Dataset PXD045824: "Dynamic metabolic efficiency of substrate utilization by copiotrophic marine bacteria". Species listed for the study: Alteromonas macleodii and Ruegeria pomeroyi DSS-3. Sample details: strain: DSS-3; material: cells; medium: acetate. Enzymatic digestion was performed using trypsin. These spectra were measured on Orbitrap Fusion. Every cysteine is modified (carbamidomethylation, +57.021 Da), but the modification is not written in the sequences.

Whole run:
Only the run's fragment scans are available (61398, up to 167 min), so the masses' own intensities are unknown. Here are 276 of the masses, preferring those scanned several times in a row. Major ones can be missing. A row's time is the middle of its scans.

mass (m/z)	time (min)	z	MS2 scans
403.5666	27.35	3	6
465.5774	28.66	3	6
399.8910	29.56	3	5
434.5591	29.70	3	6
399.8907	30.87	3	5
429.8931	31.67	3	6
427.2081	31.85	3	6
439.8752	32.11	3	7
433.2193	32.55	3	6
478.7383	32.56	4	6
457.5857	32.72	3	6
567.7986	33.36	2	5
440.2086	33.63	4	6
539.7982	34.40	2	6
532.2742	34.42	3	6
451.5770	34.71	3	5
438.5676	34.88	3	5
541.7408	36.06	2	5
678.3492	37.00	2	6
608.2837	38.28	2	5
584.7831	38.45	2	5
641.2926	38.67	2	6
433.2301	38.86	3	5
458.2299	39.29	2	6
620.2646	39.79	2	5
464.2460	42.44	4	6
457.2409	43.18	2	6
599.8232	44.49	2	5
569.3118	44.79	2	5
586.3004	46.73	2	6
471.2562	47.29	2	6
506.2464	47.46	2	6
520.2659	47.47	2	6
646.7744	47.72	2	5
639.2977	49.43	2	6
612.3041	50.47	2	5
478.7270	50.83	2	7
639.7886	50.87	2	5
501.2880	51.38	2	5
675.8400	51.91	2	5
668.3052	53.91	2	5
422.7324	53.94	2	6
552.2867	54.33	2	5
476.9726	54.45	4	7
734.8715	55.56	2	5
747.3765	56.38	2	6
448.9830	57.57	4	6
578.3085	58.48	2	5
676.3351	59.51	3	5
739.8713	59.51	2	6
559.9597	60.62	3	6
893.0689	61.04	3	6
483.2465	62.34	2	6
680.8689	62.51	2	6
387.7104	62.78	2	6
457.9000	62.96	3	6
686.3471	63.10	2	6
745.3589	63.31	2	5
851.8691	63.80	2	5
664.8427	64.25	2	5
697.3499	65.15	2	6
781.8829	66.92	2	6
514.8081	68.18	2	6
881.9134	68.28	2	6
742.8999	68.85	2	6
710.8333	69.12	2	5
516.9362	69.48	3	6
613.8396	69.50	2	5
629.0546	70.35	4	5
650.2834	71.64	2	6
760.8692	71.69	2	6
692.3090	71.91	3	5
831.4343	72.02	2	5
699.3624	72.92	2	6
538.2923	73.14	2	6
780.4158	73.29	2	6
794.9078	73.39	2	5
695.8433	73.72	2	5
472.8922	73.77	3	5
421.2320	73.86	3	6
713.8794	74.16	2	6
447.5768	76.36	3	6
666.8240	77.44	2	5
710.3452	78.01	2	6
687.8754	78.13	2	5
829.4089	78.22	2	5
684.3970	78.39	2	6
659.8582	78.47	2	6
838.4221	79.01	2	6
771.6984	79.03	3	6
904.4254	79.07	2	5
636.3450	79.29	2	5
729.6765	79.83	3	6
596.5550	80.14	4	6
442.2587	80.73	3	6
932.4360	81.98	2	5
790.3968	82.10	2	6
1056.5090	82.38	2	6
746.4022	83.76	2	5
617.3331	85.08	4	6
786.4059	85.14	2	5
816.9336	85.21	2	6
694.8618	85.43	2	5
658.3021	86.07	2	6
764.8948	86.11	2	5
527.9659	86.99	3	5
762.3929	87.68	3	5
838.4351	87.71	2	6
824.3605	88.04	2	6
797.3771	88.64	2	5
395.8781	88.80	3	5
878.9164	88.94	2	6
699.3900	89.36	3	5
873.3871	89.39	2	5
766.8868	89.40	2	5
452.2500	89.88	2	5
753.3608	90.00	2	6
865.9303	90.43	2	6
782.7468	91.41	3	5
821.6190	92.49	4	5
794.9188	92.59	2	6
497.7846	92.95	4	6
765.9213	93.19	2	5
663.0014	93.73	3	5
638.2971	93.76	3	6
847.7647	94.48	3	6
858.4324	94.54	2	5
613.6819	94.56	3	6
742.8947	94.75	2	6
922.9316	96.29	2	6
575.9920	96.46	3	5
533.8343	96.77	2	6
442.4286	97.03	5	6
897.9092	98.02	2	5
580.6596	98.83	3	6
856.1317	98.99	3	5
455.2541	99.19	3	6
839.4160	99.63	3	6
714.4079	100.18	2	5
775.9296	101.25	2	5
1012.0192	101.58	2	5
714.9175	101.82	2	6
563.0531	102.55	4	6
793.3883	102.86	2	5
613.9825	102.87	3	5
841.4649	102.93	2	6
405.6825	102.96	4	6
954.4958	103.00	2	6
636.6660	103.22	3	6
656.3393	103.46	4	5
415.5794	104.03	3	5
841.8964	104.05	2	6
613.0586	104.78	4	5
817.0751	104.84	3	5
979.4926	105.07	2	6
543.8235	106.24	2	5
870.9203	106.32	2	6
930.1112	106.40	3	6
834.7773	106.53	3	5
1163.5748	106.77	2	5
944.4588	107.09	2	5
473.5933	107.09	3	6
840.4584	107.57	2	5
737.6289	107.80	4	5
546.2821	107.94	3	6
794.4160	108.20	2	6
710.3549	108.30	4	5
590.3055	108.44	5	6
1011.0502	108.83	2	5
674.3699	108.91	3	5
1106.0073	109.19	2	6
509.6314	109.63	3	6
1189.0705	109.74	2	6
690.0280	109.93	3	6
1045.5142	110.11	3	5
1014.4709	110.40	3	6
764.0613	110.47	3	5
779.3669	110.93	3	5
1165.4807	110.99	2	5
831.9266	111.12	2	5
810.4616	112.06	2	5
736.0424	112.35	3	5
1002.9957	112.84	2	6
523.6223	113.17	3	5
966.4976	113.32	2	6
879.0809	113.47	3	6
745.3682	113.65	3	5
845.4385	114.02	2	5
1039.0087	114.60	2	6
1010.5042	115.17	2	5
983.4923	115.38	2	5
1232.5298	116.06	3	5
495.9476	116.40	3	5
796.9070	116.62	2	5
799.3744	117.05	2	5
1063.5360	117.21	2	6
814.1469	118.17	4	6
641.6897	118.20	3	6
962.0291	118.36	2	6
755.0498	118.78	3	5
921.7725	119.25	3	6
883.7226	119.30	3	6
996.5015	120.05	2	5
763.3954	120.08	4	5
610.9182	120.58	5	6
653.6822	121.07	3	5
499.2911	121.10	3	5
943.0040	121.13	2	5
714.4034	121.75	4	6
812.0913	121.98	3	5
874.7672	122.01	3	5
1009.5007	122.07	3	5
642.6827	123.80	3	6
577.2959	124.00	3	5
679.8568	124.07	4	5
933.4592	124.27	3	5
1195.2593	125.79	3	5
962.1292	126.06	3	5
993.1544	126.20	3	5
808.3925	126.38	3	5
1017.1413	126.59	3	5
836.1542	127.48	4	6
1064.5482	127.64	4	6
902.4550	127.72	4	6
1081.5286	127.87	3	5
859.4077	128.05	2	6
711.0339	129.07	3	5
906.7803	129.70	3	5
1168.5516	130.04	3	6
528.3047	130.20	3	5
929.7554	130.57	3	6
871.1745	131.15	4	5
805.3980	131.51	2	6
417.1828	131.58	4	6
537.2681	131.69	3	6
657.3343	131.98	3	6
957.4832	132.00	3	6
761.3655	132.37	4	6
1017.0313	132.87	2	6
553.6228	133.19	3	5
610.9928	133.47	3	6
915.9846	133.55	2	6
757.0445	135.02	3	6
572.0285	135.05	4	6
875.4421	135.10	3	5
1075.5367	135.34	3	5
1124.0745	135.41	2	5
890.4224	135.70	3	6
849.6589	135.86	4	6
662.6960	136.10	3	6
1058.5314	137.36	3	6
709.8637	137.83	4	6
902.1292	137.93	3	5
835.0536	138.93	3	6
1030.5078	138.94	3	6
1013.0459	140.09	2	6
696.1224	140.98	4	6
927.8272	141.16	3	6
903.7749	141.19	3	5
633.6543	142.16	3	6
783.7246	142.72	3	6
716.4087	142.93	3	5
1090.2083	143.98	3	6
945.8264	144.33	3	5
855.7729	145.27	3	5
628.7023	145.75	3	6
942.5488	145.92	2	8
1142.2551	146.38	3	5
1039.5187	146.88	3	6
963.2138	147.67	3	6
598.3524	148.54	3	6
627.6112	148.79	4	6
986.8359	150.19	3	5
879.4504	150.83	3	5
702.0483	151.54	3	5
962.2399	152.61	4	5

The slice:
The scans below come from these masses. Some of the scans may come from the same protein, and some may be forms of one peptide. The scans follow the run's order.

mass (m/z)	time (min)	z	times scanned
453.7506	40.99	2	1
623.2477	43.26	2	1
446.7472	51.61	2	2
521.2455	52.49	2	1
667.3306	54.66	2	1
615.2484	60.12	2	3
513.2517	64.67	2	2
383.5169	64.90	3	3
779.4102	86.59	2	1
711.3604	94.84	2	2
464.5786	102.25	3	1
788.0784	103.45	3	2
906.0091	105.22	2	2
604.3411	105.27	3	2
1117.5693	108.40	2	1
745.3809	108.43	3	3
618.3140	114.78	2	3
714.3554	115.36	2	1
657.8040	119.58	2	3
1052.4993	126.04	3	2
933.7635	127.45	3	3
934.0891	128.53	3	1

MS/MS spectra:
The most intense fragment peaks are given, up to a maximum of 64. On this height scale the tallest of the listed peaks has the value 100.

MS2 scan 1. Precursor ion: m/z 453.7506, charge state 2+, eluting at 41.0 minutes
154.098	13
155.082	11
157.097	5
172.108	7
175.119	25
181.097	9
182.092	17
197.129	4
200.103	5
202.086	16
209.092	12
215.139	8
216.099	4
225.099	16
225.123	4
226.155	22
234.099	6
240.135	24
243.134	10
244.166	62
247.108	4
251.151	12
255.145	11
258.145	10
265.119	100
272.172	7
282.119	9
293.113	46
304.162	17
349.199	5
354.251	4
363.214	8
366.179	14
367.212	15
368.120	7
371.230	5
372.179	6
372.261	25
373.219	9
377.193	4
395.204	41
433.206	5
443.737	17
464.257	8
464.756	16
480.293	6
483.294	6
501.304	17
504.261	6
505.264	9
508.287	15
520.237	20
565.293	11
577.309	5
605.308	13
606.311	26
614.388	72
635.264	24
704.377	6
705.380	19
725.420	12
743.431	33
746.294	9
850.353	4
Matched peaks: {"a2": 265.12, "y5": 614.39, "y2": 244.17, "b2": 293.11, "y6": 743.43, "y3": 372.26, "y2-18": 226.16, "y4": 501.30, "y6-18": 725.42, "y6-18^2": 363.21, "ELE internal": 372.18, "y4-18": 483.29, "LEK internal": 371.23, "y3-18": 354.25}
Proposed sequence: YELEKPK
ID confidence: near certain, 99%
Source protein: DNA-directed RNA polymerase subunit beta (rpoB, Q5LMQ5)
Probable co-eluting peptide: HSGLISQDSEER, 3+, precursor 453.22. Ions: y1 175.12, b2 225.10, b3 282.12, y2 304.16, b4 395.20, y3 433.21, b5 508.29, y4 520.24, y5 635.26, y7 850.35

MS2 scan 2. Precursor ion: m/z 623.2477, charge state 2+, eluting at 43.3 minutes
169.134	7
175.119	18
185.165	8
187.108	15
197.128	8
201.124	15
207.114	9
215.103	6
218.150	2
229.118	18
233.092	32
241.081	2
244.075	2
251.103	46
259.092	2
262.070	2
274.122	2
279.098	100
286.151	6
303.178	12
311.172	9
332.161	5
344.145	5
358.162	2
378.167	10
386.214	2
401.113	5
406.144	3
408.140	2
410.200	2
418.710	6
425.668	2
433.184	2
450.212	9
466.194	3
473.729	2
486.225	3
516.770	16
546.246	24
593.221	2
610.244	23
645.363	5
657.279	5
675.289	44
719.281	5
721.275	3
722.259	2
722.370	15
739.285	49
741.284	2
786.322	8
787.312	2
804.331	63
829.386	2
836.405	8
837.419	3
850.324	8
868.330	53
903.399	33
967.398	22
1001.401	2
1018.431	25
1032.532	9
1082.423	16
Matched peaks: {"b2": 279.10, "y6-64": 804.33, "y6": 868.33, "y5": 739.29, "a2": 251.10, "y5-64": 675.29, "y7-64": 903.40, "y8-64": 1018.43, "y4-64": 546.25, "y4": 610.24, "y7": 967.40, "y1": 175.12, "VE internal": 229.12, "y8": 1082.42, "DV-28 internal": 187.11, "VE-28 internal": 201.12, "y2": 303.18, "b3": 378.17, "y3": 450.21, "y6-18": 850.32, "DV internal": 215.10, "y2-17": 286.15, "DVE internal": 344.15, "y5-18": 721.28, "EE-18 internal": 241.08, "y3-64": 386.21, "y4-17": 593.22, "EE internal": 259.09, "y5-17": 722.26, "VEE internal": 358.16, "y3-17": 433.18}
Proposed sequence: YDVEECM[+15.9949]QR
ID confidence: near certain, 99%
Source protein: DNA-directed RNA polymerase subunit beta (rpoB, Q5LMQ5)

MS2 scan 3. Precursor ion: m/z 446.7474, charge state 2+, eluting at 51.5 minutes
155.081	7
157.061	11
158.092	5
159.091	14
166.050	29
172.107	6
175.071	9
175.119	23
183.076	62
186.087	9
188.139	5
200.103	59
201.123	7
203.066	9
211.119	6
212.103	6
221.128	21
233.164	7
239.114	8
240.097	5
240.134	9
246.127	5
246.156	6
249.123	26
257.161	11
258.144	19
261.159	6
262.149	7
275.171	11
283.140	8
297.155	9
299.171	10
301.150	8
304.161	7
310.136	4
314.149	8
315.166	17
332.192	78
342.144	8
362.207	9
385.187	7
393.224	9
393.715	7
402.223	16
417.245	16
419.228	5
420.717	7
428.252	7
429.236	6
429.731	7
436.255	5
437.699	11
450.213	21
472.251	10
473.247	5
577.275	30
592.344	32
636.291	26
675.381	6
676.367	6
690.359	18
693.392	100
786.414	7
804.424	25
Matched peaks: {"y6": 693.39, "y3": 332.19, "b2-17": 183.08, "b2": 200.10, "y5": 592.34, "TF internal": 249.12, "y7-17": 804.42, "TF-28 internal": 221.13, "y2-17": 258.14, "y3-17": 315.17, "y7-18^2": 402.22, "y2-18": 257.16, "y2": 275.17, "LGQ internal": 299.17, "GQ internal": 186.09, "TFL internal": 362.21, "b3-18": 283.14, "b3": 301.15, "FL-28 internal": 233.16, "y4-17": 428.25, "y6-17": 676.37, "FL internal": 261.16, "a2": 172.11, "y6-18": 675.38, "GQ-28 internal": 158.09, "TFLG internal": 419.23}
Proposed sequence: AQTFLGQK
ID confidence: near certain, 99%
Source protein: DNA-directed RNA polymerase subunit beta (rpoB, Q5LMQ5)

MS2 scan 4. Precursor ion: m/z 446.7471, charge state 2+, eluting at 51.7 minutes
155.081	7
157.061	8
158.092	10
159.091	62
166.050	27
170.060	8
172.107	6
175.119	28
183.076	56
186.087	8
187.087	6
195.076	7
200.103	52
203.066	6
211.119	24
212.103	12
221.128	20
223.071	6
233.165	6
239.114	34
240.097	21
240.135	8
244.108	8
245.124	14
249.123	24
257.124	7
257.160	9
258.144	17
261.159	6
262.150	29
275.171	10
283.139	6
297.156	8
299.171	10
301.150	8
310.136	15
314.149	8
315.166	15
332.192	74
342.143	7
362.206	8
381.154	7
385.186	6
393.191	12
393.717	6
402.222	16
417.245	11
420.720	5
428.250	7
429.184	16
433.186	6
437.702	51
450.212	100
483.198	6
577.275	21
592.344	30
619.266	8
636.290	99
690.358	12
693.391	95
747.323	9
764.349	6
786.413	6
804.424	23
Same precursor as scan 3 and at about the same time. Recurring here: that scan's b2, b3, y2, y3, y5 and y6.
Matched peaks: {"y6": 693.39, "y3": 332.19, "b2-17": 183.08, "b2": 200.10, "y5": 592.34, "y7-17": 804.42, "y2-17": 258.14, "y7-18^2": 402.22, "y3-17": 315.17, "LGQ internal": 299.17, "y2": 275.17, "y2-18": 257.16, "TFL internal": 362.21, "b3": 301.15, "y4-17": 428.25, "b3-18": 283.14, "a2": 172.11}
Proposed sequence: AQTFLGQK
ID confidence: very likely, 95%
Source protein: DNA-directed RNA polymerase subunit beta (rpoB, Q5LMQ5)
Probable co-eluting peptide: QQWGMSR, 2+, precursor 446.71. Ions: y1 175.12, b2 257.12, y2 262.15, y3 393.19, y4 450.21, y5 636.29, y6 764.35

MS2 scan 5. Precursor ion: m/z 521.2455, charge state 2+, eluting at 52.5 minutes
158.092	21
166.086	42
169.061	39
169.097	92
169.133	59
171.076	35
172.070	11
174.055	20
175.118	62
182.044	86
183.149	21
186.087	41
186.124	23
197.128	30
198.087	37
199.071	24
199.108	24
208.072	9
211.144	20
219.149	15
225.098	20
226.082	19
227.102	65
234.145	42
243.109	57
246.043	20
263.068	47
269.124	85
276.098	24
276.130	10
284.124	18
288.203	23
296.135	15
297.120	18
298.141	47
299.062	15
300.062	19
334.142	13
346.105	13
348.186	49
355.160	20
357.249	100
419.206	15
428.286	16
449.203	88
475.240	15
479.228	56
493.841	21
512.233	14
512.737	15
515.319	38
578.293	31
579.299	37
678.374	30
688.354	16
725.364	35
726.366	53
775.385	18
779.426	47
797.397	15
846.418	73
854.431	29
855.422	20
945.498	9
Matched peaks: {"y3": 357.25, "y7": 779.43, "b2": 263.07, "y5": 515.32, "y6": 678.37, "b2-64": 199.07, "y4": 428.29, "parent-17^2": 512.74, "b3-18": 346.11}
Proposed sequence: DM[+15.9949]TYSAPLK
ID confidence: very likely, 90%
Source protein: DNA-directed RNA polymerase subunit beta (rpoB, Q5LMQ5)

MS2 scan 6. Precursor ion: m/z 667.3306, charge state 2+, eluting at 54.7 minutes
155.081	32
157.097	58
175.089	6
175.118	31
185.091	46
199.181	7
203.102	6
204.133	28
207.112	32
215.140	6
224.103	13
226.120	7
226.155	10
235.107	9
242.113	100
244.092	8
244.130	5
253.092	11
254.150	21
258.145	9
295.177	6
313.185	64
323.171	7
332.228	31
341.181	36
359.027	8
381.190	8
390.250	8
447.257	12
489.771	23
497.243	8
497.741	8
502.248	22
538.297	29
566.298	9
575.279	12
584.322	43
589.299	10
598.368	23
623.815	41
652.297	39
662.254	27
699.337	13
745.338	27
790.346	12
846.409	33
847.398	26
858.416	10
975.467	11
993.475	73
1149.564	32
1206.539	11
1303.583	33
Matched peaks: {"b3": 242.11, "y8": 993.48, "a4": 313.19, "a2": 157.10, "b2": 185.09, "y11^2": 623.82, "b4": 341.18, "y7": 846.41, "y10": 1149.56, "PG internal": 155.08, "y3": 332.23, "y2": 204.13, "PGV internal": 254.15, "b3-18": 224.10, "y6": 699.34, "y10^2": 575.28, "y4": 447.26, "DH internal": 253.09, "y8-18": 975.47, "y5-18": 566.30, "y8^2+i": 497.74, "y8^2": 497.24, "HDK internal": 381.19, "b4-18": 323.17, "DK internal": 244.13}
Proposed sequence: SPGVFFDHDKGK
ID confidence: near certain, 99%
Source protein: DNA-directed RNA polymerase subunit beta (rpoB, Q5LMQ5)

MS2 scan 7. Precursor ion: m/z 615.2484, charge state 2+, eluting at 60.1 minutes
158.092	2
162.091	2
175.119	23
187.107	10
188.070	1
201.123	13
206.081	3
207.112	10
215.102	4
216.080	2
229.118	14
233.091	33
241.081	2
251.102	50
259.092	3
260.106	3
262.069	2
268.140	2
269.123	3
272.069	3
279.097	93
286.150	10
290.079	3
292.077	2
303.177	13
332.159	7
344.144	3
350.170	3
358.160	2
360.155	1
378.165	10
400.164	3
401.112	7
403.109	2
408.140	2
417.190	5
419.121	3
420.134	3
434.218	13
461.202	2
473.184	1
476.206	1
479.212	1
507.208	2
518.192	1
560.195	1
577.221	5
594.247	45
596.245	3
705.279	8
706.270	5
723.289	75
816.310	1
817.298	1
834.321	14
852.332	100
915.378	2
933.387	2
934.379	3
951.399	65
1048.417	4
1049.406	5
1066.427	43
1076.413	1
Relative to scan 2, the neutral mass is about 16.00 Da lighter. The peaks in common include that scan's b2, b3, y1 and y2. Shifted by that mass: that scan's y3 to 434.22, y4 to 594.25, y5 to 723.29, y6 to 852.33, y7 to 951.40.
Matched peaks: {"y6": 852.33, "b2": 279.10, "y5": 723.29, "y7": 951.40, "a2": 251.10, "y4": 594.25, "y8": 1066.43, "y1": 175.12, "VE internal": 229.12, "y6-18": 834.32, "VE-28 internal": 201.12, "y3": 434.22, "y2": 303.18, "DV-28 internal": 187.11, "y2-17": 286.15, "b3": 378.17, "y5-18": 705.28, "EEC-18 internal": 401.11, "y3-17": 417.19, "y8-17": 1049.41, "y4-17": 577.22, "DV internal": 215.10, "y8-18": 1048.42, "CMQ internal": 420.13, "EE internal": 259.09, "DVE internal": 344.14, "EEC internal": 419.12, "EC internal": 290.08, "y7-17": 934.38, "a3": 350.17, "EC-18 internal": 272.07, "MQ internal": 260.11, "b4": 507.21, "VEE internal": 358.16, "y1-17": 158.09, "EE-18 internal": 241.08, "y7-18": 933.39, "CM internal": 292.08, "DVEE internal": 473.18, "b3-18": 360.16, "a4": 479.21, "VEEC internal": 518.19, "y7^2": 476.21}
Proposed sequence: YDVEECMQR
ID confidence: near certain, 99%
Source protein: DNA-directed RNA polymerase subunit beta (rpoB, Q5LMQ5)

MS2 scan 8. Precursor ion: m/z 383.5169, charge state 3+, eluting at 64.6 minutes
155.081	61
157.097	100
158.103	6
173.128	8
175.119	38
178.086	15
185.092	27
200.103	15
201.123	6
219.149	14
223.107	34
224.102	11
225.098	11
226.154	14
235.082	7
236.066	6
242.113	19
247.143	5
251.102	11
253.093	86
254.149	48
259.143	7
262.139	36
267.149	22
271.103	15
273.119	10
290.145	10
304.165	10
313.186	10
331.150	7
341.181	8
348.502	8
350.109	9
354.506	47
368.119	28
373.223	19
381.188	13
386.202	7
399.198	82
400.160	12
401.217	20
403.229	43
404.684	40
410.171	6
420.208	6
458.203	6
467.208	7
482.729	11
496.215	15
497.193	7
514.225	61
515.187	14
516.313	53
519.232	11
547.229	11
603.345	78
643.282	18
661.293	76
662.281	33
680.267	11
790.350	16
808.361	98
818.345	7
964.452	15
Compared with scan 6, this peptide measures about 185.12 Da lighter. The peaks in common include that scan's b2, b3 and b4. Shifted by that mass, divided by the ion's charge: scan 6's y4 to 262.14 (y2 here), y6 to 514.23 (y4 here), y7 to 661.29 (y5 here), y8 to 808.36 (y6 here), y8^2 to 404.68 (y6^2 here).
Matched peaks: {"a2": 157.10, "y6": 808.36, "DH internal": 253.09, "y3": 399.20, "y5": 661.29, "y4": 514.23, "PG internal": 155.08, "PGV internal": 254.15, "y9^3": 354.51, "y6^2": 404.68, "y2": 262.14, "DHD internal": 368.12, "b2": 185.09, "PGVF internal": 401.22, "b3": 242.11, "y5-18": 643.28, "y6-18": 790.35, "y8": 964.45, "y3^2": 200.10, "y4-18": 496.22, "VF-28 internal": 219.15, "FDHD internal": 515.19, "y3-18": 381.19, "FDH internal": 400.16, "b3-18": 224.10, "y8^2": 482.73, "DH-28 internal": 225.10, "FFDH internal": 547.23, "a4": 313.19, "GVF internal": 304.17, "b4": 341.18, "y4-17": 497.19, "y5^2": 331.15, "a2+i": 158.10, "FFD internal": 410.17, "VF internal": 247.14}
Proposed sequence: SPGVFFDHDK
ID confidence: near certain, 99%
Source protein: DNA-directed RNA polymerase subunit beta (rpoB, Q5LMQ5)

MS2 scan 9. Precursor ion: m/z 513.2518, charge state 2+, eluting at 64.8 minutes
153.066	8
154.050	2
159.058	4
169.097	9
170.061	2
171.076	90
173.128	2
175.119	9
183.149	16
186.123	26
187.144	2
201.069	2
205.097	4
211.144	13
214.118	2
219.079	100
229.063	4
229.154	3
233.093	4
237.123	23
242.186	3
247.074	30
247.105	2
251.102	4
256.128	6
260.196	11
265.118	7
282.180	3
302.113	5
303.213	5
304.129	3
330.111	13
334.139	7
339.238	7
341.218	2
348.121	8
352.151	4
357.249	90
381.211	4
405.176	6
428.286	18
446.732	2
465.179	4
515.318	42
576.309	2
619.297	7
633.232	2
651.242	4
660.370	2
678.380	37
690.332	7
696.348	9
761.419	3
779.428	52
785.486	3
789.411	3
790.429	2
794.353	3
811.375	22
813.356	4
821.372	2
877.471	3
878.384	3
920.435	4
Compared with scan 5, this peptide measures about 15.99 Da lighter. Recurring here: that scan's y3, y4, y5, y6 and y7. Shifted by that mass: that scan's b2 to 247.07.
Matched peaks: {"a2": 219.08, "y3": 357.25, "y7": 779.43, "y5": 515.32, "y6": 678.38, "b2": 247.07, "TY-28 internal": 237.12, "y4": 428.29, "PL-28 internal": 183.15, "b3-18": 330.11, "PL internal": 211.14, "y2": 260.20, "AP internal": 169.10, "b3": 348.12, "TY internal": 265.12, "y3-18": 339.24, "TYS-18 internal": 334.14, "SAP internal": 256.13, "b6-18": 651.24, "b2-18": 229.06, "MT internal": 233.09, "y7-18^2": 381.21, "YS internal": 251.10, "TYS internal": 352.15, "y7-18": 761.42, "y2-18": 242.19, "APL internal": 282.18, "y6-18": 660.37, "TY-18 internal": 247.11, "y8-18^2": 446.73}
Proposed sequence: DMTYSAPLK
ID confidence: near certain, 99%
Source protein: DNA-directed RNA polymerase subunit beta (rpoB, Q5LMQ5)

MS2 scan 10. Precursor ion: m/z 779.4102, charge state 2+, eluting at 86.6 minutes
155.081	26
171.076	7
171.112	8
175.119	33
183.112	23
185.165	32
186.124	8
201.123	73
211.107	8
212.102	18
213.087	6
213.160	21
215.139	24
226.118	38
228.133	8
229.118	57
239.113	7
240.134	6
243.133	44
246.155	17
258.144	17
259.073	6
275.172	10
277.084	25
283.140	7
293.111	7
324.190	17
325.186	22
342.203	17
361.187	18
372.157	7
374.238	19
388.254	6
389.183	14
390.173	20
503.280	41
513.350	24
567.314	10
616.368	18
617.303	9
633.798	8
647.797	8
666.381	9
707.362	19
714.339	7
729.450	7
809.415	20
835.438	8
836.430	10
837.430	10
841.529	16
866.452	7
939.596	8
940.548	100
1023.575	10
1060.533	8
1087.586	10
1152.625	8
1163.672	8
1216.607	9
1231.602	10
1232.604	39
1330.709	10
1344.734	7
Matched peaks: {"y8": 940.55, "a2": 201.12, "b2": 229.12, "y4": 503.28, "PNL internal": 325.19, "y3": 374.24, "y5": 616.37, "y2-17": 258.14, "b3-18": 324.19, "b3": 342.20, "y2": 275.17, "y9": 1087.59, "PNLIE internal": 567.31, "y10": 1216.61, "PNLIEV internal": 666.38, "b2-18": 211.11, "y10-64": 1152.63, "y6": 729.45}
Proposed sequence: EVLEM[+15.9949]PNLIEVQK
ID confidence: near certain, 99%
Source protein: DNA-directed RNA polymerase subunit beta (rpoB, Q5LMQ5)

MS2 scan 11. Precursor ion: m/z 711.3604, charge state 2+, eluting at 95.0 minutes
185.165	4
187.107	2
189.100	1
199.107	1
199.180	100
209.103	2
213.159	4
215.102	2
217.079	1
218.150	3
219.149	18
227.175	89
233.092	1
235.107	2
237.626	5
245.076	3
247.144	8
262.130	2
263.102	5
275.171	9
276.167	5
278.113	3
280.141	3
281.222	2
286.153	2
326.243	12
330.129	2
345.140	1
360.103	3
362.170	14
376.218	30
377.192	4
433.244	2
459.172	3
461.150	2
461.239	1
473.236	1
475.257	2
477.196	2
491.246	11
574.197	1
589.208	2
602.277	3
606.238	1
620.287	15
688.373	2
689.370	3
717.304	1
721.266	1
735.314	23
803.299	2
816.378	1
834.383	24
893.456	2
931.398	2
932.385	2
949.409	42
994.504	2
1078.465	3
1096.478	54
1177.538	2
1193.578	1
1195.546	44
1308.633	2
Matched peaks: {"a2": 199.18, "b2": 227.18, "y10": 1096.48, "y11": 1195.55, "y9": 949.41, "y4": 376.22, "y8": 834.38, "y7": 735.31, "VF-28 internal": 219.15, "y6": 620.29, "VFD internal": 362.17, "b3": 326.24, "y5": 491.25, "y3": 275.17, "VF internal": 247.14, "FD internal": 263.10, "IV-28 internal": 185.17, "IV internal": 213.16, "y6-18": 602.28, "DED internal": 360.10, "y2": 218.15, "DE internal": 245.08, "y10-18": 1078.47, "DVDE internal": 459.17, "DV-28 internal": 187.11, "FDVD internal": 477.20, "DV internal": 215.10, "y9-17": 932.39, "y12": 1308.63, "y11-18": 1177.54, "DEDT internal": 461.15, "y9-18": 931.40, "DVD internal": 330.13, "IVFD internal": 475.26, "FD-28 internal": 235.11, "y5-18": 473.24, "VFDV internal": 461.24, "DTGA internal": 345.14, "DT internal": 217.08, "y8-18": 816.38, "y7-18": 717.30}
Proposed sequence: LIVFDVDEDTGAK
ID confidence: near certain, 99%
Source protein: DNA-directed RNA polymerase subunit beta (rpoB, Q5LMQ5)

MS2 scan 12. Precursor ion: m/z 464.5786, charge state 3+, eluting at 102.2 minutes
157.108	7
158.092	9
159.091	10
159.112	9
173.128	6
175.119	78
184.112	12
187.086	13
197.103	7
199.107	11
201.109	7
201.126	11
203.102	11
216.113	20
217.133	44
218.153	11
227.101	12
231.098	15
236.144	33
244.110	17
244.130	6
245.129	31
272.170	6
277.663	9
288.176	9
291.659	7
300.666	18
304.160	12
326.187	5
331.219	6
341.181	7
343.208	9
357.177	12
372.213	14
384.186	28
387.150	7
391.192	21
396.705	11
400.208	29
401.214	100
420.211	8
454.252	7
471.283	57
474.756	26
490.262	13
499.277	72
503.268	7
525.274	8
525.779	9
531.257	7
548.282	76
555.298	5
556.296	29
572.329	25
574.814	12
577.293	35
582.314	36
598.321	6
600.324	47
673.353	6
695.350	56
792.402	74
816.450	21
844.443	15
Matched peaks: {"y3": 401.21, "y1": 175.12, "y4": 548.28, "y6": 792.40, "b4": 499.28, "a4": 471.28, "y5": 695.35, "b5": 600.32, "PF-28 internal": 217.13, "b5-18": 582.31, "PF internal": 245.13, "b3": 400.21, "y3-17": 384.19, "a5": 572.33, "a7": 816.45, "b5^2": 300.67, "b7": 844.44, "a3": 372.21, "PE internal": 227.10, "y2": 304.16, "y6^2": 396.71, "TP internal": 199.11, "Imm-W": 159.09, "y1-17": 158.09, "y1-18": 157.11, "y4-17": 531.26, "b5-18^2": 291.66, "b2-17": 197.10, "y3^2": 201.11}
Proposed sequence: RGWVTPFFPER
ID confidence: near certain, 99%
Source protein: DNA-directed RNA polymerase subunit beta (rpoB, Q5LMQ5)

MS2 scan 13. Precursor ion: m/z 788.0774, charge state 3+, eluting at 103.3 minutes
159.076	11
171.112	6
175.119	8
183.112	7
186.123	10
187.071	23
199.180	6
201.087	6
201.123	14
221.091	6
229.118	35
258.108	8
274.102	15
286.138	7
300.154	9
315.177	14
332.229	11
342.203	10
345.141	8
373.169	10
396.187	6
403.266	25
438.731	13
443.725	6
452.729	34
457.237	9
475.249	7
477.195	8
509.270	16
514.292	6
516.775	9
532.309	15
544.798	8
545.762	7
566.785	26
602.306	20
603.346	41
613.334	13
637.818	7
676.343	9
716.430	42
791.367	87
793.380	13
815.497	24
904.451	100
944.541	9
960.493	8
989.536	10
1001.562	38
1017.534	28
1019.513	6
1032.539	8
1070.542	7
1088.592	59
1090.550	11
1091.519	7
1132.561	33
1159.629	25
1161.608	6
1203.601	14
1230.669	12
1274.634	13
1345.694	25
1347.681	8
Matched peaks: {"b8": 904.45, "b7": 791.37, "y11": 1088.59, "y7": 716.43, "y6": 603.35, "y10": 1001.56, "DL internal": 229.12, "b8^2": 452.73, "b10": 1132.56, "b9": 1017.53, "b10^2": 566.79, "y14": 1345.69, "y12": 1159.63, "y4": 403.27, "y8": 815.50, "DA internal": 187.07, "b11^2": 602.31, "b9^2": 509.27, "SGE internal": 274.10, "y5": 532.31, "b11": 1203.60, "DL-28 internal": 201.12, "b3": 315.18, "b12": 1274.63, "y13": 1230.67, "y3": 332.23, "b2": 159.08, "DLI internal": 342.20, "GK internal": 186.12, "a9": 989.54, "SGEV internal": 373.17, "b6": 676.34, "y9": 944.54, "IDA internal": 300.15, "y11^2": 544.80, "PTYD internal": 477.20, "DAA internal": 258.11, "DAAS internal": 345.14, "b12^2": 637.82, "GEV internal": 286.14, "b7^2": 396.19, "b8-18^2": 443.73, "y5-18": 514.29, "AE internal": 201.09}
Proposed sequence: GTRPTYDLIDAASGEVIAEAGKK
ID confidence: near certain, 99%
Source protein: DNA-directed RNA polymerase subunit beta (rpoB, Q5LMQ5)

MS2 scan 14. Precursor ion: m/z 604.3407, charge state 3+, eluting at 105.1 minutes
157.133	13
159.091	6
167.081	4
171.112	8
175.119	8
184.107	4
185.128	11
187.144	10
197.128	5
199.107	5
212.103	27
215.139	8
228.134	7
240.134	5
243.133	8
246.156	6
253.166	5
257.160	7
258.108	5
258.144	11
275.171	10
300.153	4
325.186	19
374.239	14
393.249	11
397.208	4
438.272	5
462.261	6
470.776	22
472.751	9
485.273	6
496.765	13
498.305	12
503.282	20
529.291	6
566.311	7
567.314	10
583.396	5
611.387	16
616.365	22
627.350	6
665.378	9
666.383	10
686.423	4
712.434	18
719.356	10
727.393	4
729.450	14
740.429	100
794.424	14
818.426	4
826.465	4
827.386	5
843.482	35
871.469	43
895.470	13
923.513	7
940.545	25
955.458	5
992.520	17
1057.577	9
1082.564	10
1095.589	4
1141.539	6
Relative to scan 10, the neutral mass is about 253.19 Da heavier. The peaks in common include that scan's y2, y3, y4, y5, y6 and y8.
Matched peaks: {"b6": 740.43, "b7": 871.47, "PN internal": 212.10, "y8": 940.55, "y8^2": 470.78, "y5": 616.37, "y4": 503.28, "PNL internal": 325.19, "a6": 712.43, "b5": 611.39, "y6": 729.45, "y3": 374.24, "b4": 498.31, "y2-17": 258.14, "PNLIE internal": 567.31, "b9": 1082.56, "y2": 275.17, "PNLIEV internal": 666.38, "LE internal": 243.13, "LE-28 internal": 215.14, "y2-18": 257.16, "y8-17": 923.51, "NL internal": 228.13, "y4-18": 485.27, "y8-17^2": 462.26, "a5": 583.40, "b2-17": 253.17, "PNLI internal": 438.27, "y7-17": 826.47, "PN-28 internal": 184.11}
Proposed sequence: IREVLEMPNLIEVQK
ID confidence: near certain, 99%
Source protein: DNA-directed RNA polymerase subunit beta (rpoB, Q5LMQ5)

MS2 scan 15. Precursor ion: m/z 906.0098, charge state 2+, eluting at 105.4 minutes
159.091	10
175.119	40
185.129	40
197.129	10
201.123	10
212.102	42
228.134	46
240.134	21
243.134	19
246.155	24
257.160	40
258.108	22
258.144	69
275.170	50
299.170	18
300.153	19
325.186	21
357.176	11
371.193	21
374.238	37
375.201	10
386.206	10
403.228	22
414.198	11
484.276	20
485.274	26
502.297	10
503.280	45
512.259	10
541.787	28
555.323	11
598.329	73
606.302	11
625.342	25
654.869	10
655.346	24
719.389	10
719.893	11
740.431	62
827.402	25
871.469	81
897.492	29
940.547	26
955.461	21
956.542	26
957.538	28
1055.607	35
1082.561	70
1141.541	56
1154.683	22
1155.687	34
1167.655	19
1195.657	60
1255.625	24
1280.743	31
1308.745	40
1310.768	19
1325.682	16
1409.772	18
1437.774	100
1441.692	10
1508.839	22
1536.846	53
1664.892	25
The same neutral mass as scan 14, at another charge and at about the same time. The peaks in common include scan 14's b6, b7, b9, y2, y3, y4 and y8.
Matched peaks: {"b12": 1437.77, "b7": 871.47, "b10^2": 598.33, "b9": 1082.56, "y2-17": 258.14, "b6": 740.43, "b10": 1195.66, "b13": 1536.85, "y2": 275.17, "NL internal": 228.13, "y4": 503.28, "PN internal": 212.10, "b11": 1308.75, "y2-18": 257.16, "y3": 374.24, "a11": 1280.74, "parent-17^2": 897.49, "b9^2": 541.79, "y8": 940.55, "y4-18": 485.27, "b14": 1664.89, "a13": 1508.84, "PNL internal": 325.19, "LE internal": 243.13, "a10": 1167.66, "a12": 1409.77, "b12^2+i": 719.89, "EVQ internal": 357.18, "b11^2": 654.87, "b12^2": 719.39}
Proposed sequence: IREVLEMPNLIEVQK
ID confidence: near certain, 98%
Source protein: DNA-directed RNA polymerase subunit beta (rpoB, Q5LMQ5)

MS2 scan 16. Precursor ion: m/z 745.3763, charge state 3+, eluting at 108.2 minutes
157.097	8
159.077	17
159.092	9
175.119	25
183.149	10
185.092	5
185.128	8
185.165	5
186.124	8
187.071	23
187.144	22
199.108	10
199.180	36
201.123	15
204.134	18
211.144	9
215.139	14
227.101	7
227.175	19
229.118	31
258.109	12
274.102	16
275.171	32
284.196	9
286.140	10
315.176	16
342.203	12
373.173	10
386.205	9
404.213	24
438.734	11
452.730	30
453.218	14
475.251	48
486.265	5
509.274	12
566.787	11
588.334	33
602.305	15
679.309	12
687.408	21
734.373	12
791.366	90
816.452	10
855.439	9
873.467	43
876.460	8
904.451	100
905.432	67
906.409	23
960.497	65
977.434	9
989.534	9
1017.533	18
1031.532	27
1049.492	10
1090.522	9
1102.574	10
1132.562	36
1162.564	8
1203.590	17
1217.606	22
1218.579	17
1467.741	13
Relative to scan 13, the neutral mass is about 128.10 Da lighter. The peaks in common include scan 13's b8, b8^2, b9, b9^2, b10, b10^2, b11 and b11^2. Shifted by that mass: scan 13's y4 to 275.17 (y3 here), y5 to 404.21 (y4 here), y6 to 475.25 (y5 here), y7 to 588.33 (y6 here), y8 to 687.41 (y7 here).
Matched peaks: {"b8": 904.45, "b7": 791.37, "y10": 960.50, "y5": 475.25, "y9": 873.47, "LI-28 internal": 199.18, "b10": 1132.56, "y6": 588.33, "y3": 275.17, "DL internal": 229.12, "b8^2": 452.73, "y11": 1031.53, "y4": 404.21, "DA internal": 187.07, "y13": 1217.61, "y7": 687.41, "LI internal": 227.18, "y2": 204.13, "b9": 1017.53, "b11": 1203.59, "b2": 159.08, "SGE internal": 274.10, "b3": 315.18, "b11^2": 602.31, "DL-28 internal": 201.12, "b9^2": 509.27, "DAA internal": 258.11, "DLI internal": 342.20, "b10^2": 566.79, "y8": 816.45, "GEV internal": 286.14, "SGEV internal": 373.17, "y12": 1102.57, "PT internal": 199.11, "y4-18": 386.21, "a9": 989.53, "VIA internal": 284.20, "y2-18": 186.12, "a8": 876.46, "IA internal": 185.13}
Proposed sequence: GTRPTYDLIDAASGEVIAEAGK
ID confidence: very likely, 90%
Source protein: DNA-directed RNA polymerase subunit beta (rpoB, Q5LMQ5)

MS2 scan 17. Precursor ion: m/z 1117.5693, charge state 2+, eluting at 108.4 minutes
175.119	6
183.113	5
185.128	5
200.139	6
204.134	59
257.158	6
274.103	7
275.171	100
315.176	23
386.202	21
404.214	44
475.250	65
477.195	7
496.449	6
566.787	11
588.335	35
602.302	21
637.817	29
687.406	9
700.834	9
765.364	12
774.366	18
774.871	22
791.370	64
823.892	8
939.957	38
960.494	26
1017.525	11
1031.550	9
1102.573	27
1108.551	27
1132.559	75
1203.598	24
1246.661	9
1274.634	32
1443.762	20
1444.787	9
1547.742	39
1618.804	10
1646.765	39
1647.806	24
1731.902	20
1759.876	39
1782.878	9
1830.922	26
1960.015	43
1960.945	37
Same neutral mass as scan 16, in a different charge state and at about the same time. Recurring here: that scan's y3, y4, y5, y6, y7, y10, y11 and y12.
Matched peaks: {"y3": 275.17, "b10": 1132.56, "y5": 475.25, "b7": 791.37, "y2": 204.13, "y4": 404.21, "b15": 1547.74, "b17": 1759.88, "y6": 588.34, "b12": 1274.63, "b12^2": 637.82, "parent-18^2": 1108.55, "y12": 1102.57, "y10": 960.49, "b18": 1830.92, "b11": 1203.60, "b3": 315.18, "b15^2+i": 774.87, "y4-18": 386.20, "b11^2": 602.30, "y15": 1443.76, "b15^2": 774.37, "b15-18^2": 765.36, "b9": 1017.53, "b14-18^2": 700.83, "y11": 1031.55, "y7": 687.41, "b16^2": 823.89, "PTYD internal": 477.20, "SGE internal": 274.10, "y3-18": 257.16, "IA internal": 185.13}
Proposed sequence: GTRPTYDLIDAASGEVIAEAGK
ID confidence: near certain, 99%
Source protein: DNA-directed RNA polymerase subunit beta (rpoB, Q5LMQ5)

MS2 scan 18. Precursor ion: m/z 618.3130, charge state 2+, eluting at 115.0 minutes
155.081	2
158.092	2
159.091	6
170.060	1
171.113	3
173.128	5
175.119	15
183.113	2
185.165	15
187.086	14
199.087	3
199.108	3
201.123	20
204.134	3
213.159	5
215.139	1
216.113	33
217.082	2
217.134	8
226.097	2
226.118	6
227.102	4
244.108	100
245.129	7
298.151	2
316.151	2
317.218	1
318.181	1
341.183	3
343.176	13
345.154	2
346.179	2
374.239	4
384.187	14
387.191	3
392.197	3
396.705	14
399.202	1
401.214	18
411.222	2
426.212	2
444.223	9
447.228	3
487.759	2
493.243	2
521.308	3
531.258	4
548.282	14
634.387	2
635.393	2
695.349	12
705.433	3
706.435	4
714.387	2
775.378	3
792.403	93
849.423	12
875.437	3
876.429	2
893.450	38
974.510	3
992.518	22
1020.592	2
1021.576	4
Compared with scan 12, the neutral mass is about 156.10 Da lighter. Recurring here: scan 12's y1, y3, y4, y5, y6 and y6^2. Shifted by that mass: that scan's b3 to 244.11 (b2 here), b4 to 343.18 (b3 here), b5 to 444.22 (b4 here).
Matched peaks: {"b2": 244.11, "y6": 792.40, "y7": 893.45, "a2": 216.11, "y8": 992.52, "VT internal": 201.12, "y3": 401.21, "y1": 175.12, "y3-17": 384.19, "y6^2": 396.71, "y4": 548.28, "b3": 343.18, "y5": 695.35, "b4": 444.22, "PF-28 internal": 217.13, "PF internal": 245.13, "Imm-W": 159.09, "VT-28 internal": 173.13, "PE internal": 227.10, "y4-17": 531.26, "y6-17": 775.38, "y7^2": 447.23, "TP internal": 199.11, "y8-18": 974.51, "PFF internal": 392.20, "TP-28 internal": 171.11, "y7-18": 875.44, "b4-18": 426.21, "y8-18^2": 487.76, "y7-17": 876.43, "y1-17": 158.09, "VT-18 internal": 183.11, "TPFF internal": 493.24, "b2-18": 226.10}
Proposed sequence: GWVTPFFPER
ID confidence: near certain, 99%
Source protein: DNA-directed RNA polymerase subunit beta (rpoB, Q5LMQ5)
Probable co-eluting peptide: LVDTVALFGLGK, 2+, precursor 616.87. Ions: y2 204.13, b2 213.16, y3 317.22, y4 374.24, y5 521.31, y6 634.39, y7 705.43

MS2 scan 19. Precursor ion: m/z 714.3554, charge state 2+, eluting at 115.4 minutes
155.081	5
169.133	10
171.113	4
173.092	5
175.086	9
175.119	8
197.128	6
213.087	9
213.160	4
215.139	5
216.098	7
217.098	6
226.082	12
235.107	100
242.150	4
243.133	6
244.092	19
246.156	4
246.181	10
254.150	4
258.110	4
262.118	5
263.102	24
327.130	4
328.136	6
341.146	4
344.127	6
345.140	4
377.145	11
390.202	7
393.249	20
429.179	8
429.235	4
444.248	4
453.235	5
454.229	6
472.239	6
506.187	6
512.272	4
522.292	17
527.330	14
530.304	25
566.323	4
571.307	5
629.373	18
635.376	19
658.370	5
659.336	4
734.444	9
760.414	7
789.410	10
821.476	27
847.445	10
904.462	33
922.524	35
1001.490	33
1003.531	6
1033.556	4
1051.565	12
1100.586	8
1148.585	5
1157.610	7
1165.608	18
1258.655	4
Matched peaks: {"a2": 235.11, "y8": 922.52, "y7": 821.48, "b2": 263.10, "y3": 393.25, "y5": 635.38, "NE internal": 244.09, "y10": 1165.61, "y4": 522.29, "y9": 1051.57, "NE-18 internal": 226.08, "b3": 377.15, "y2": 246.18, "y6": 734.44, "LEF internal": 390.20, "NE-28 internal": 216.10, "LE internal": 243.13, "b4": 506.19, "FN internal": 262.12, "LE-28 internal": 215.14, "y10-17": 1148.59, "y9-18": 1033.56, "NET-18 internal": 327.13, "SVLE internal": 429.24, "NET internal": 345.14, "VL internal": 213.16}
Proposed sequence: DFNETSVLEFVK
ID confidence: near certain, 99%
Source protein: DNA-directed RNA polymerase subunit beta (rpoB, Q5LMQ5)
Probable co-eluting peptide: AGETLVVAAATGPVGSMVGQVAR, 3+, precursor 714.38. Ions: y1 175.12, y2 246.16, b3 258.11, b5 472.24, y5 530.30, b6 571.31, y6 629.37, y7 760.41, y8 847.45, y9 904.46, y10 1003.53, y11 1100.59, y12 1157.61, y13 1258.66

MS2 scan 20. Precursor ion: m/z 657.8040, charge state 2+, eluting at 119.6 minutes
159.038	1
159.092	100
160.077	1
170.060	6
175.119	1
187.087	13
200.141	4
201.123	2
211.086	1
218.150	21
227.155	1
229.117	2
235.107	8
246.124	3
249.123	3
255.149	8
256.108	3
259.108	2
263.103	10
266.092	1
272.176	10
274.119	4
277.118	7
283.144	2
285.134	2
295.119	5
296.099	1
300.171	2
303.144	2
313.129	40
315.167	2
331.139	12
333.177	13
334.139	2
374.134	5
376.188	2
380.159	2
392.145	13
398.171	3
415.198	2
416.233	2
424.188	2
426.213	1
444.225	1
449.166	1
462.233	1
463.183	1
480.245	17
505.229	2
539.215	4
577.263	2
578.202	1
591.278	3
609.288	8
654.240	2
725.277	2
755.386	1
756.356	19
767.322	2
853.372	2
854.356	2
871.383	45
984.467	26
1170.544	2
Matched peaks: {"Imm-W": 159.09, "y7": 871.38, "b3-18": 313.13, "y8": 984.47, "y2": 218.15, "y6": 756.36, "y4": 480.25, "y3": 333.18, "DFE internal": 392.15, "b3": 331.14, "WL-28 internal": 272.18, "DF internal": 263.10, "y5": 609.29, "DF-28 internal": 235.11, "FE internal": 277.12, "DFE-18 internal": 374.13, "SW internal": 274.12, "y2-18": 200.14, "DFEF internal": 539.22, "SW-28 internal": 246.12, "FE-28 internal": 249.12, "SW-18 internal": 256.11, "y5-18": 591.28, "WLD internal": 415.20, "LDFE internal": 505.23, "WL internal": 300.17, "a3": 303.14, "y9": 1170.54, "LDF internal": 376.19, "FE-18 internal": 259.11, "FDA internal": 334.14, "y9-17^2": 577.26, "y7-17": 854.36, "y2-17": 201.12, "LD internal": 229.12, "y7-18": 853.37, "y3-18": 315.17, "FEF internal": 424.19, "b4-18": 426.21, "y4-18": 462.23, "EFDA internal": 463.18, "b4": 444.23}
Proposed sequence: GSWLDFEFDAK
ID confidence: near certain, 99%
Source protein: DNA-directed RNA polymerase subunit beta (rpoB, Q5LMQ5)

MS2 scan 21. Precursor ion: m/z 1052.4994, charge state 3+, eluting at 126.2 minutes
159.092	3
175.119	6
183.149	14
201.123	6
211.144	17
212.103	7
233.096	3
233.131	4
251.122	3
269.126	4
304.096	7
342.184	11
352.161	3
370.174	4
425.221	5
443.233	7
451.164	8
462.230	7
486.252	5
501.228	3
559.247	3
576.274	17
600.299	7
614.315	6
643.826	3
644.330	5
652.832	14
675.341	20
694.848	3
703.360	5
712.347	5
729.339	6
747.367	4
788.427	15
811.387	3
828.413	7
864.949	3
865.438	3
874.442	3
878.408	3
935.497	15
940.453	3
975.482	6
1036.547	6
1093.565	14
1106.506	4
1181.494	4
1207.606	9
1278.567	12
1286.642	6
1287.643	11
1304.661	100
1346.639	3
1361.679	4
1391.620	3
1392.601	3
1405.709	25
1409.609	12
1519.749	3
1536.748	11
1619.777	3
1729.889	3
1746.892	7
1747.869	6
Matched peaks: {"y12": 1304.66, "y13": 1405.71, "y6": 675.34, "PL internal": 211.14, "y5": 576.27, "y8": 935.50, "y7": 788.43, "y12^2": 652.83, "PL-28 internal": 183.15, "y10": 1093.57, "b11": 1278.57, "b12": 1409.61, "y12-17": 1287.64, "y14": 1536.75, "MPL internal": 342.18, "y11": 1207.61, "FMGD internal": 451.16, "b7": 828.41, "y16": 1746.89, "PN internal": 212.10, "PLMT internal": 443.23, "MGD internal": 304.10, "y4": 462.23, "a2": 201.12, "b8": 975.48, "y12-18": 1286.64, "y1": 175.12, "b5": 614.32, "b6": 729.34, "y9": 1036.55, "y13^2": 703.36, "y12-18^2+i": 644.33, "b4": 486.25, "PNG internal": 269.13, "b9": 1106.51, "TPNG internal": 370.17, "y16-17^2": 865.44, "y12-18^2": 643.83, "MT internal": 233.10, "y16-18^2": 864.95, "y13-17^2": 694.85, "b7-17": 811.39, "y5-17": 559.25, "KEQD internal": 501.23}
Proposed sequence: DIKEQDVFMGDMPLMTPNGTFIVNGTER
ID confidence: near certain, 99%
Source protein: DNA-directed RNA polymerase subunit beta (rpoB, Q5LMQ5)

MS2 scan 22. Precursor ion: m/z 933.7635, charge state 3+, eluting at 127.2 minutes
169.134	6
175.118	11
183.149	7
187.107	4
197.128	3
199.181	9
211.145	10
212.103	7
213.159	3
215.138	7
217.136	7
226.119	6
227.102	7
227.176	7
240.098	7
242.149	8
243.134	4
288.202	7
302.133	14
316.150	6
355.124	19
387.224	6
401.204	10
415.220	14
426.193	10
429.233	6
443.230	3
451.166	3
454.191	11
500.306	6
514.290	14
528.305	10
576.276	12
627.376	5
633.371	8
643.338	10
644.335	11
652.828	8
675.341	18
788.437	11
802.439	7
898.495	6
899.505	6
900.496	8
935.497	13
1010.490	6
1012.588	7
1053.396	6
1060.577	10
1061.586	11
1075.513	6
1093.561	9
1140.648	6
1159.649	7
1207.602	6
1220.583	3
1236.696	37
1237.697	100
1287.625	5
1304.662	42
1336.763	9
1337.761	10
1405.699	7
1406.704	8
Relative to scan 21, this peptide measures about 356.21 Da lighter. Shared peaks include that scan's y6, y7, y8, y10, y11, y12, y12^2 and y13. Shifted by that mass: that scan's b12 to 1053.40 (b9 here).
Matched peaks: {"y12": 1304.66, "b3-18": 355.12, "y6": 675.34, "y8": 935.50, "y5": 576.28, "y1": 175.12, "y7": 788.44, "b4-18": 454.19, "y10": 1093.56, "y13+i": 1406.70, "y12^2": 652.83, "b2-18": 240.10, "y13": 1405.70, "y11": 1207.60, "b9": 1053.40, "y12-17": 1287.63, "PLMT internal": 443.23, "FMGD internal": 451.17}
Proposed sequence: EQDVFMGDMPLMTPNGTFIVNGTER
ID confidence: very likely, 90%
Source protein: DNA-directed RNA polymerase subunit beta (rpoB, Q5LMQ5)

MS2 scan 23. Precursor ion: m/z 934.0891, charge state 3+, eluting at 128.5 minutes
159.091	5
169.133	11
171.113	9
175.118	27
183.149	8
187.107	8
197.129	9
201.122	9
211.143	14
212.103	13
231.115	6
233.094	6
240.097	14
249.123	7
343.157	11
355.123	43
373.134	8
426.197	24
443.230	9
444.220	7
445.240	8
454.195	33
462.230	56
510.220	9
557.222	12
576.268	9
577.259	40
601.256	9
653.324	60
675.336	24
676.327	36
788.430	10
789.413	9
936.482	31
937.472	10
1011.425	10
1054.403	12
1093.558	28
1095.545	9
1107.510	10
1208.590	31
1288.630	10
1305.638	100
Relative to scan 22, the neutral mass is about 0.98 Da heavier. Recurring here: scan 22's y1. Shifted by that mass: that scan's y5 to 577.26, y6 to 676.33, y7 to 789.41, y8 to 936.48, y11 to 1208.59.
Matched peaks: {"y12": 1305.64, "y12^2": 653.32, "y4": 462.23, "b3-18": 355.12, "y5": 577.26, "y6": 676.33, "b4-18": 454.20, "y11": 1208.59, "y8": 936.48, "y1": 175.12, "PL internal": 211.14, "b2-18": 240.10, "PN internal": 212.10, "y12-17": 1288.63, "y7": 789.41, "b5-18": 601.26, "PLMT internal": 443.23, "b3": 373.13, "PL-28 internal": 183.15, "TF internal": 249.12, "y4-18": 444.22, "MT internal": 233.09}
Proposed sequence: EQDVFMGDMPLMTPNGTFIVN[+0.9840]GTER
ID confidence: very likely, 90%
Source protein: DNA-directed RNA polymerase subunit beta (rpoB, Q5LMQ5)

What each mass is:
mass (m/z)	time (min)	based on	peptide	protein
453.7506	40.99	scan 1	YELEKPK	rpoB
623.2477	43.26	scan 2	YDVEECM[+15.9949]QR	rpoB
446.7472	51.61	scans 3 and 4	AQTFLGQK	rpoB
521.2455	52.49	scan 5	DM[+15.9949]TYSAPLK	rpoB
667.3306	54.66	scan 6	SPGVFFDHDKGK	rpoB
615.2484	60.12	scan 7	YDVEECMQR	rpoB
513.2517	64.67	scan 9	DMTYSAPLK	rpoB
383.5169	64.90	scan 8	SPGVFFDHDK	rpoB
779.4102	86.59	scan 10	EVLEM[+15.9949]PNLIEVQK	rpoB
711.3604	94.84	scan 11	LIVFDVDEDTGAK	rpoB
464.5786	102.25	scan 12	RGWVTPFFPER	rpoB
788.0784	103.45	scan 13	GTRPTYDLIDAASGEVIAEAGKK	rpoB
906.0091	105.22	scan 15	IREVLEMPNLIEVQK	rpoB
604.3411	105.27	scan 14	IREVLEMPNLIEVQK	rpoB
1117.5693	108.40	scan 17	GTRPTYDLIDAASGEVIAEAGK	rpoB
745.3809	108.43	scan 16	GTRPTYDLIDAASGEVIAEAGK	rpoB
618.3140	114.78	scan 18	GWVTPFFPER	rpoB
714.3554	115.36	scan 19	DFNETSVLEFVK	rpoB
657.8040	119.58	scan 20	GSWLDFEFDAK	rpoB
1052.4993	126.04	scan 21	DIKEQDVFMGDMPLMTPNGTFIVNGTER	rpoB
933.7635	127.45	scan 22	EQDVFMGDMPLMTPNGTFIVNGTER	rpoB
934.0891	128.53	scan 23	EQDVFMGDMPLMTPNGTFIVN[+0.9840]GTER	rpoB

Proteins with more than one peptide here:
- Scans 1, 2, 3, 4, 5, 6, 7, 8, 9, 10, 11, 12, 13, 14, 15, 16, 17, 18, 19, 20, 21, 22 and 23: 17 peptides of DNA-directed RNA polymerase subunit beta (rpoB, Q5LMQ5). These scans cover residues 2-9, 18-32, 65-101, 106-118, 122-149, 158-169, 187-197, 242-252 and 255-277 of its 1378 residues.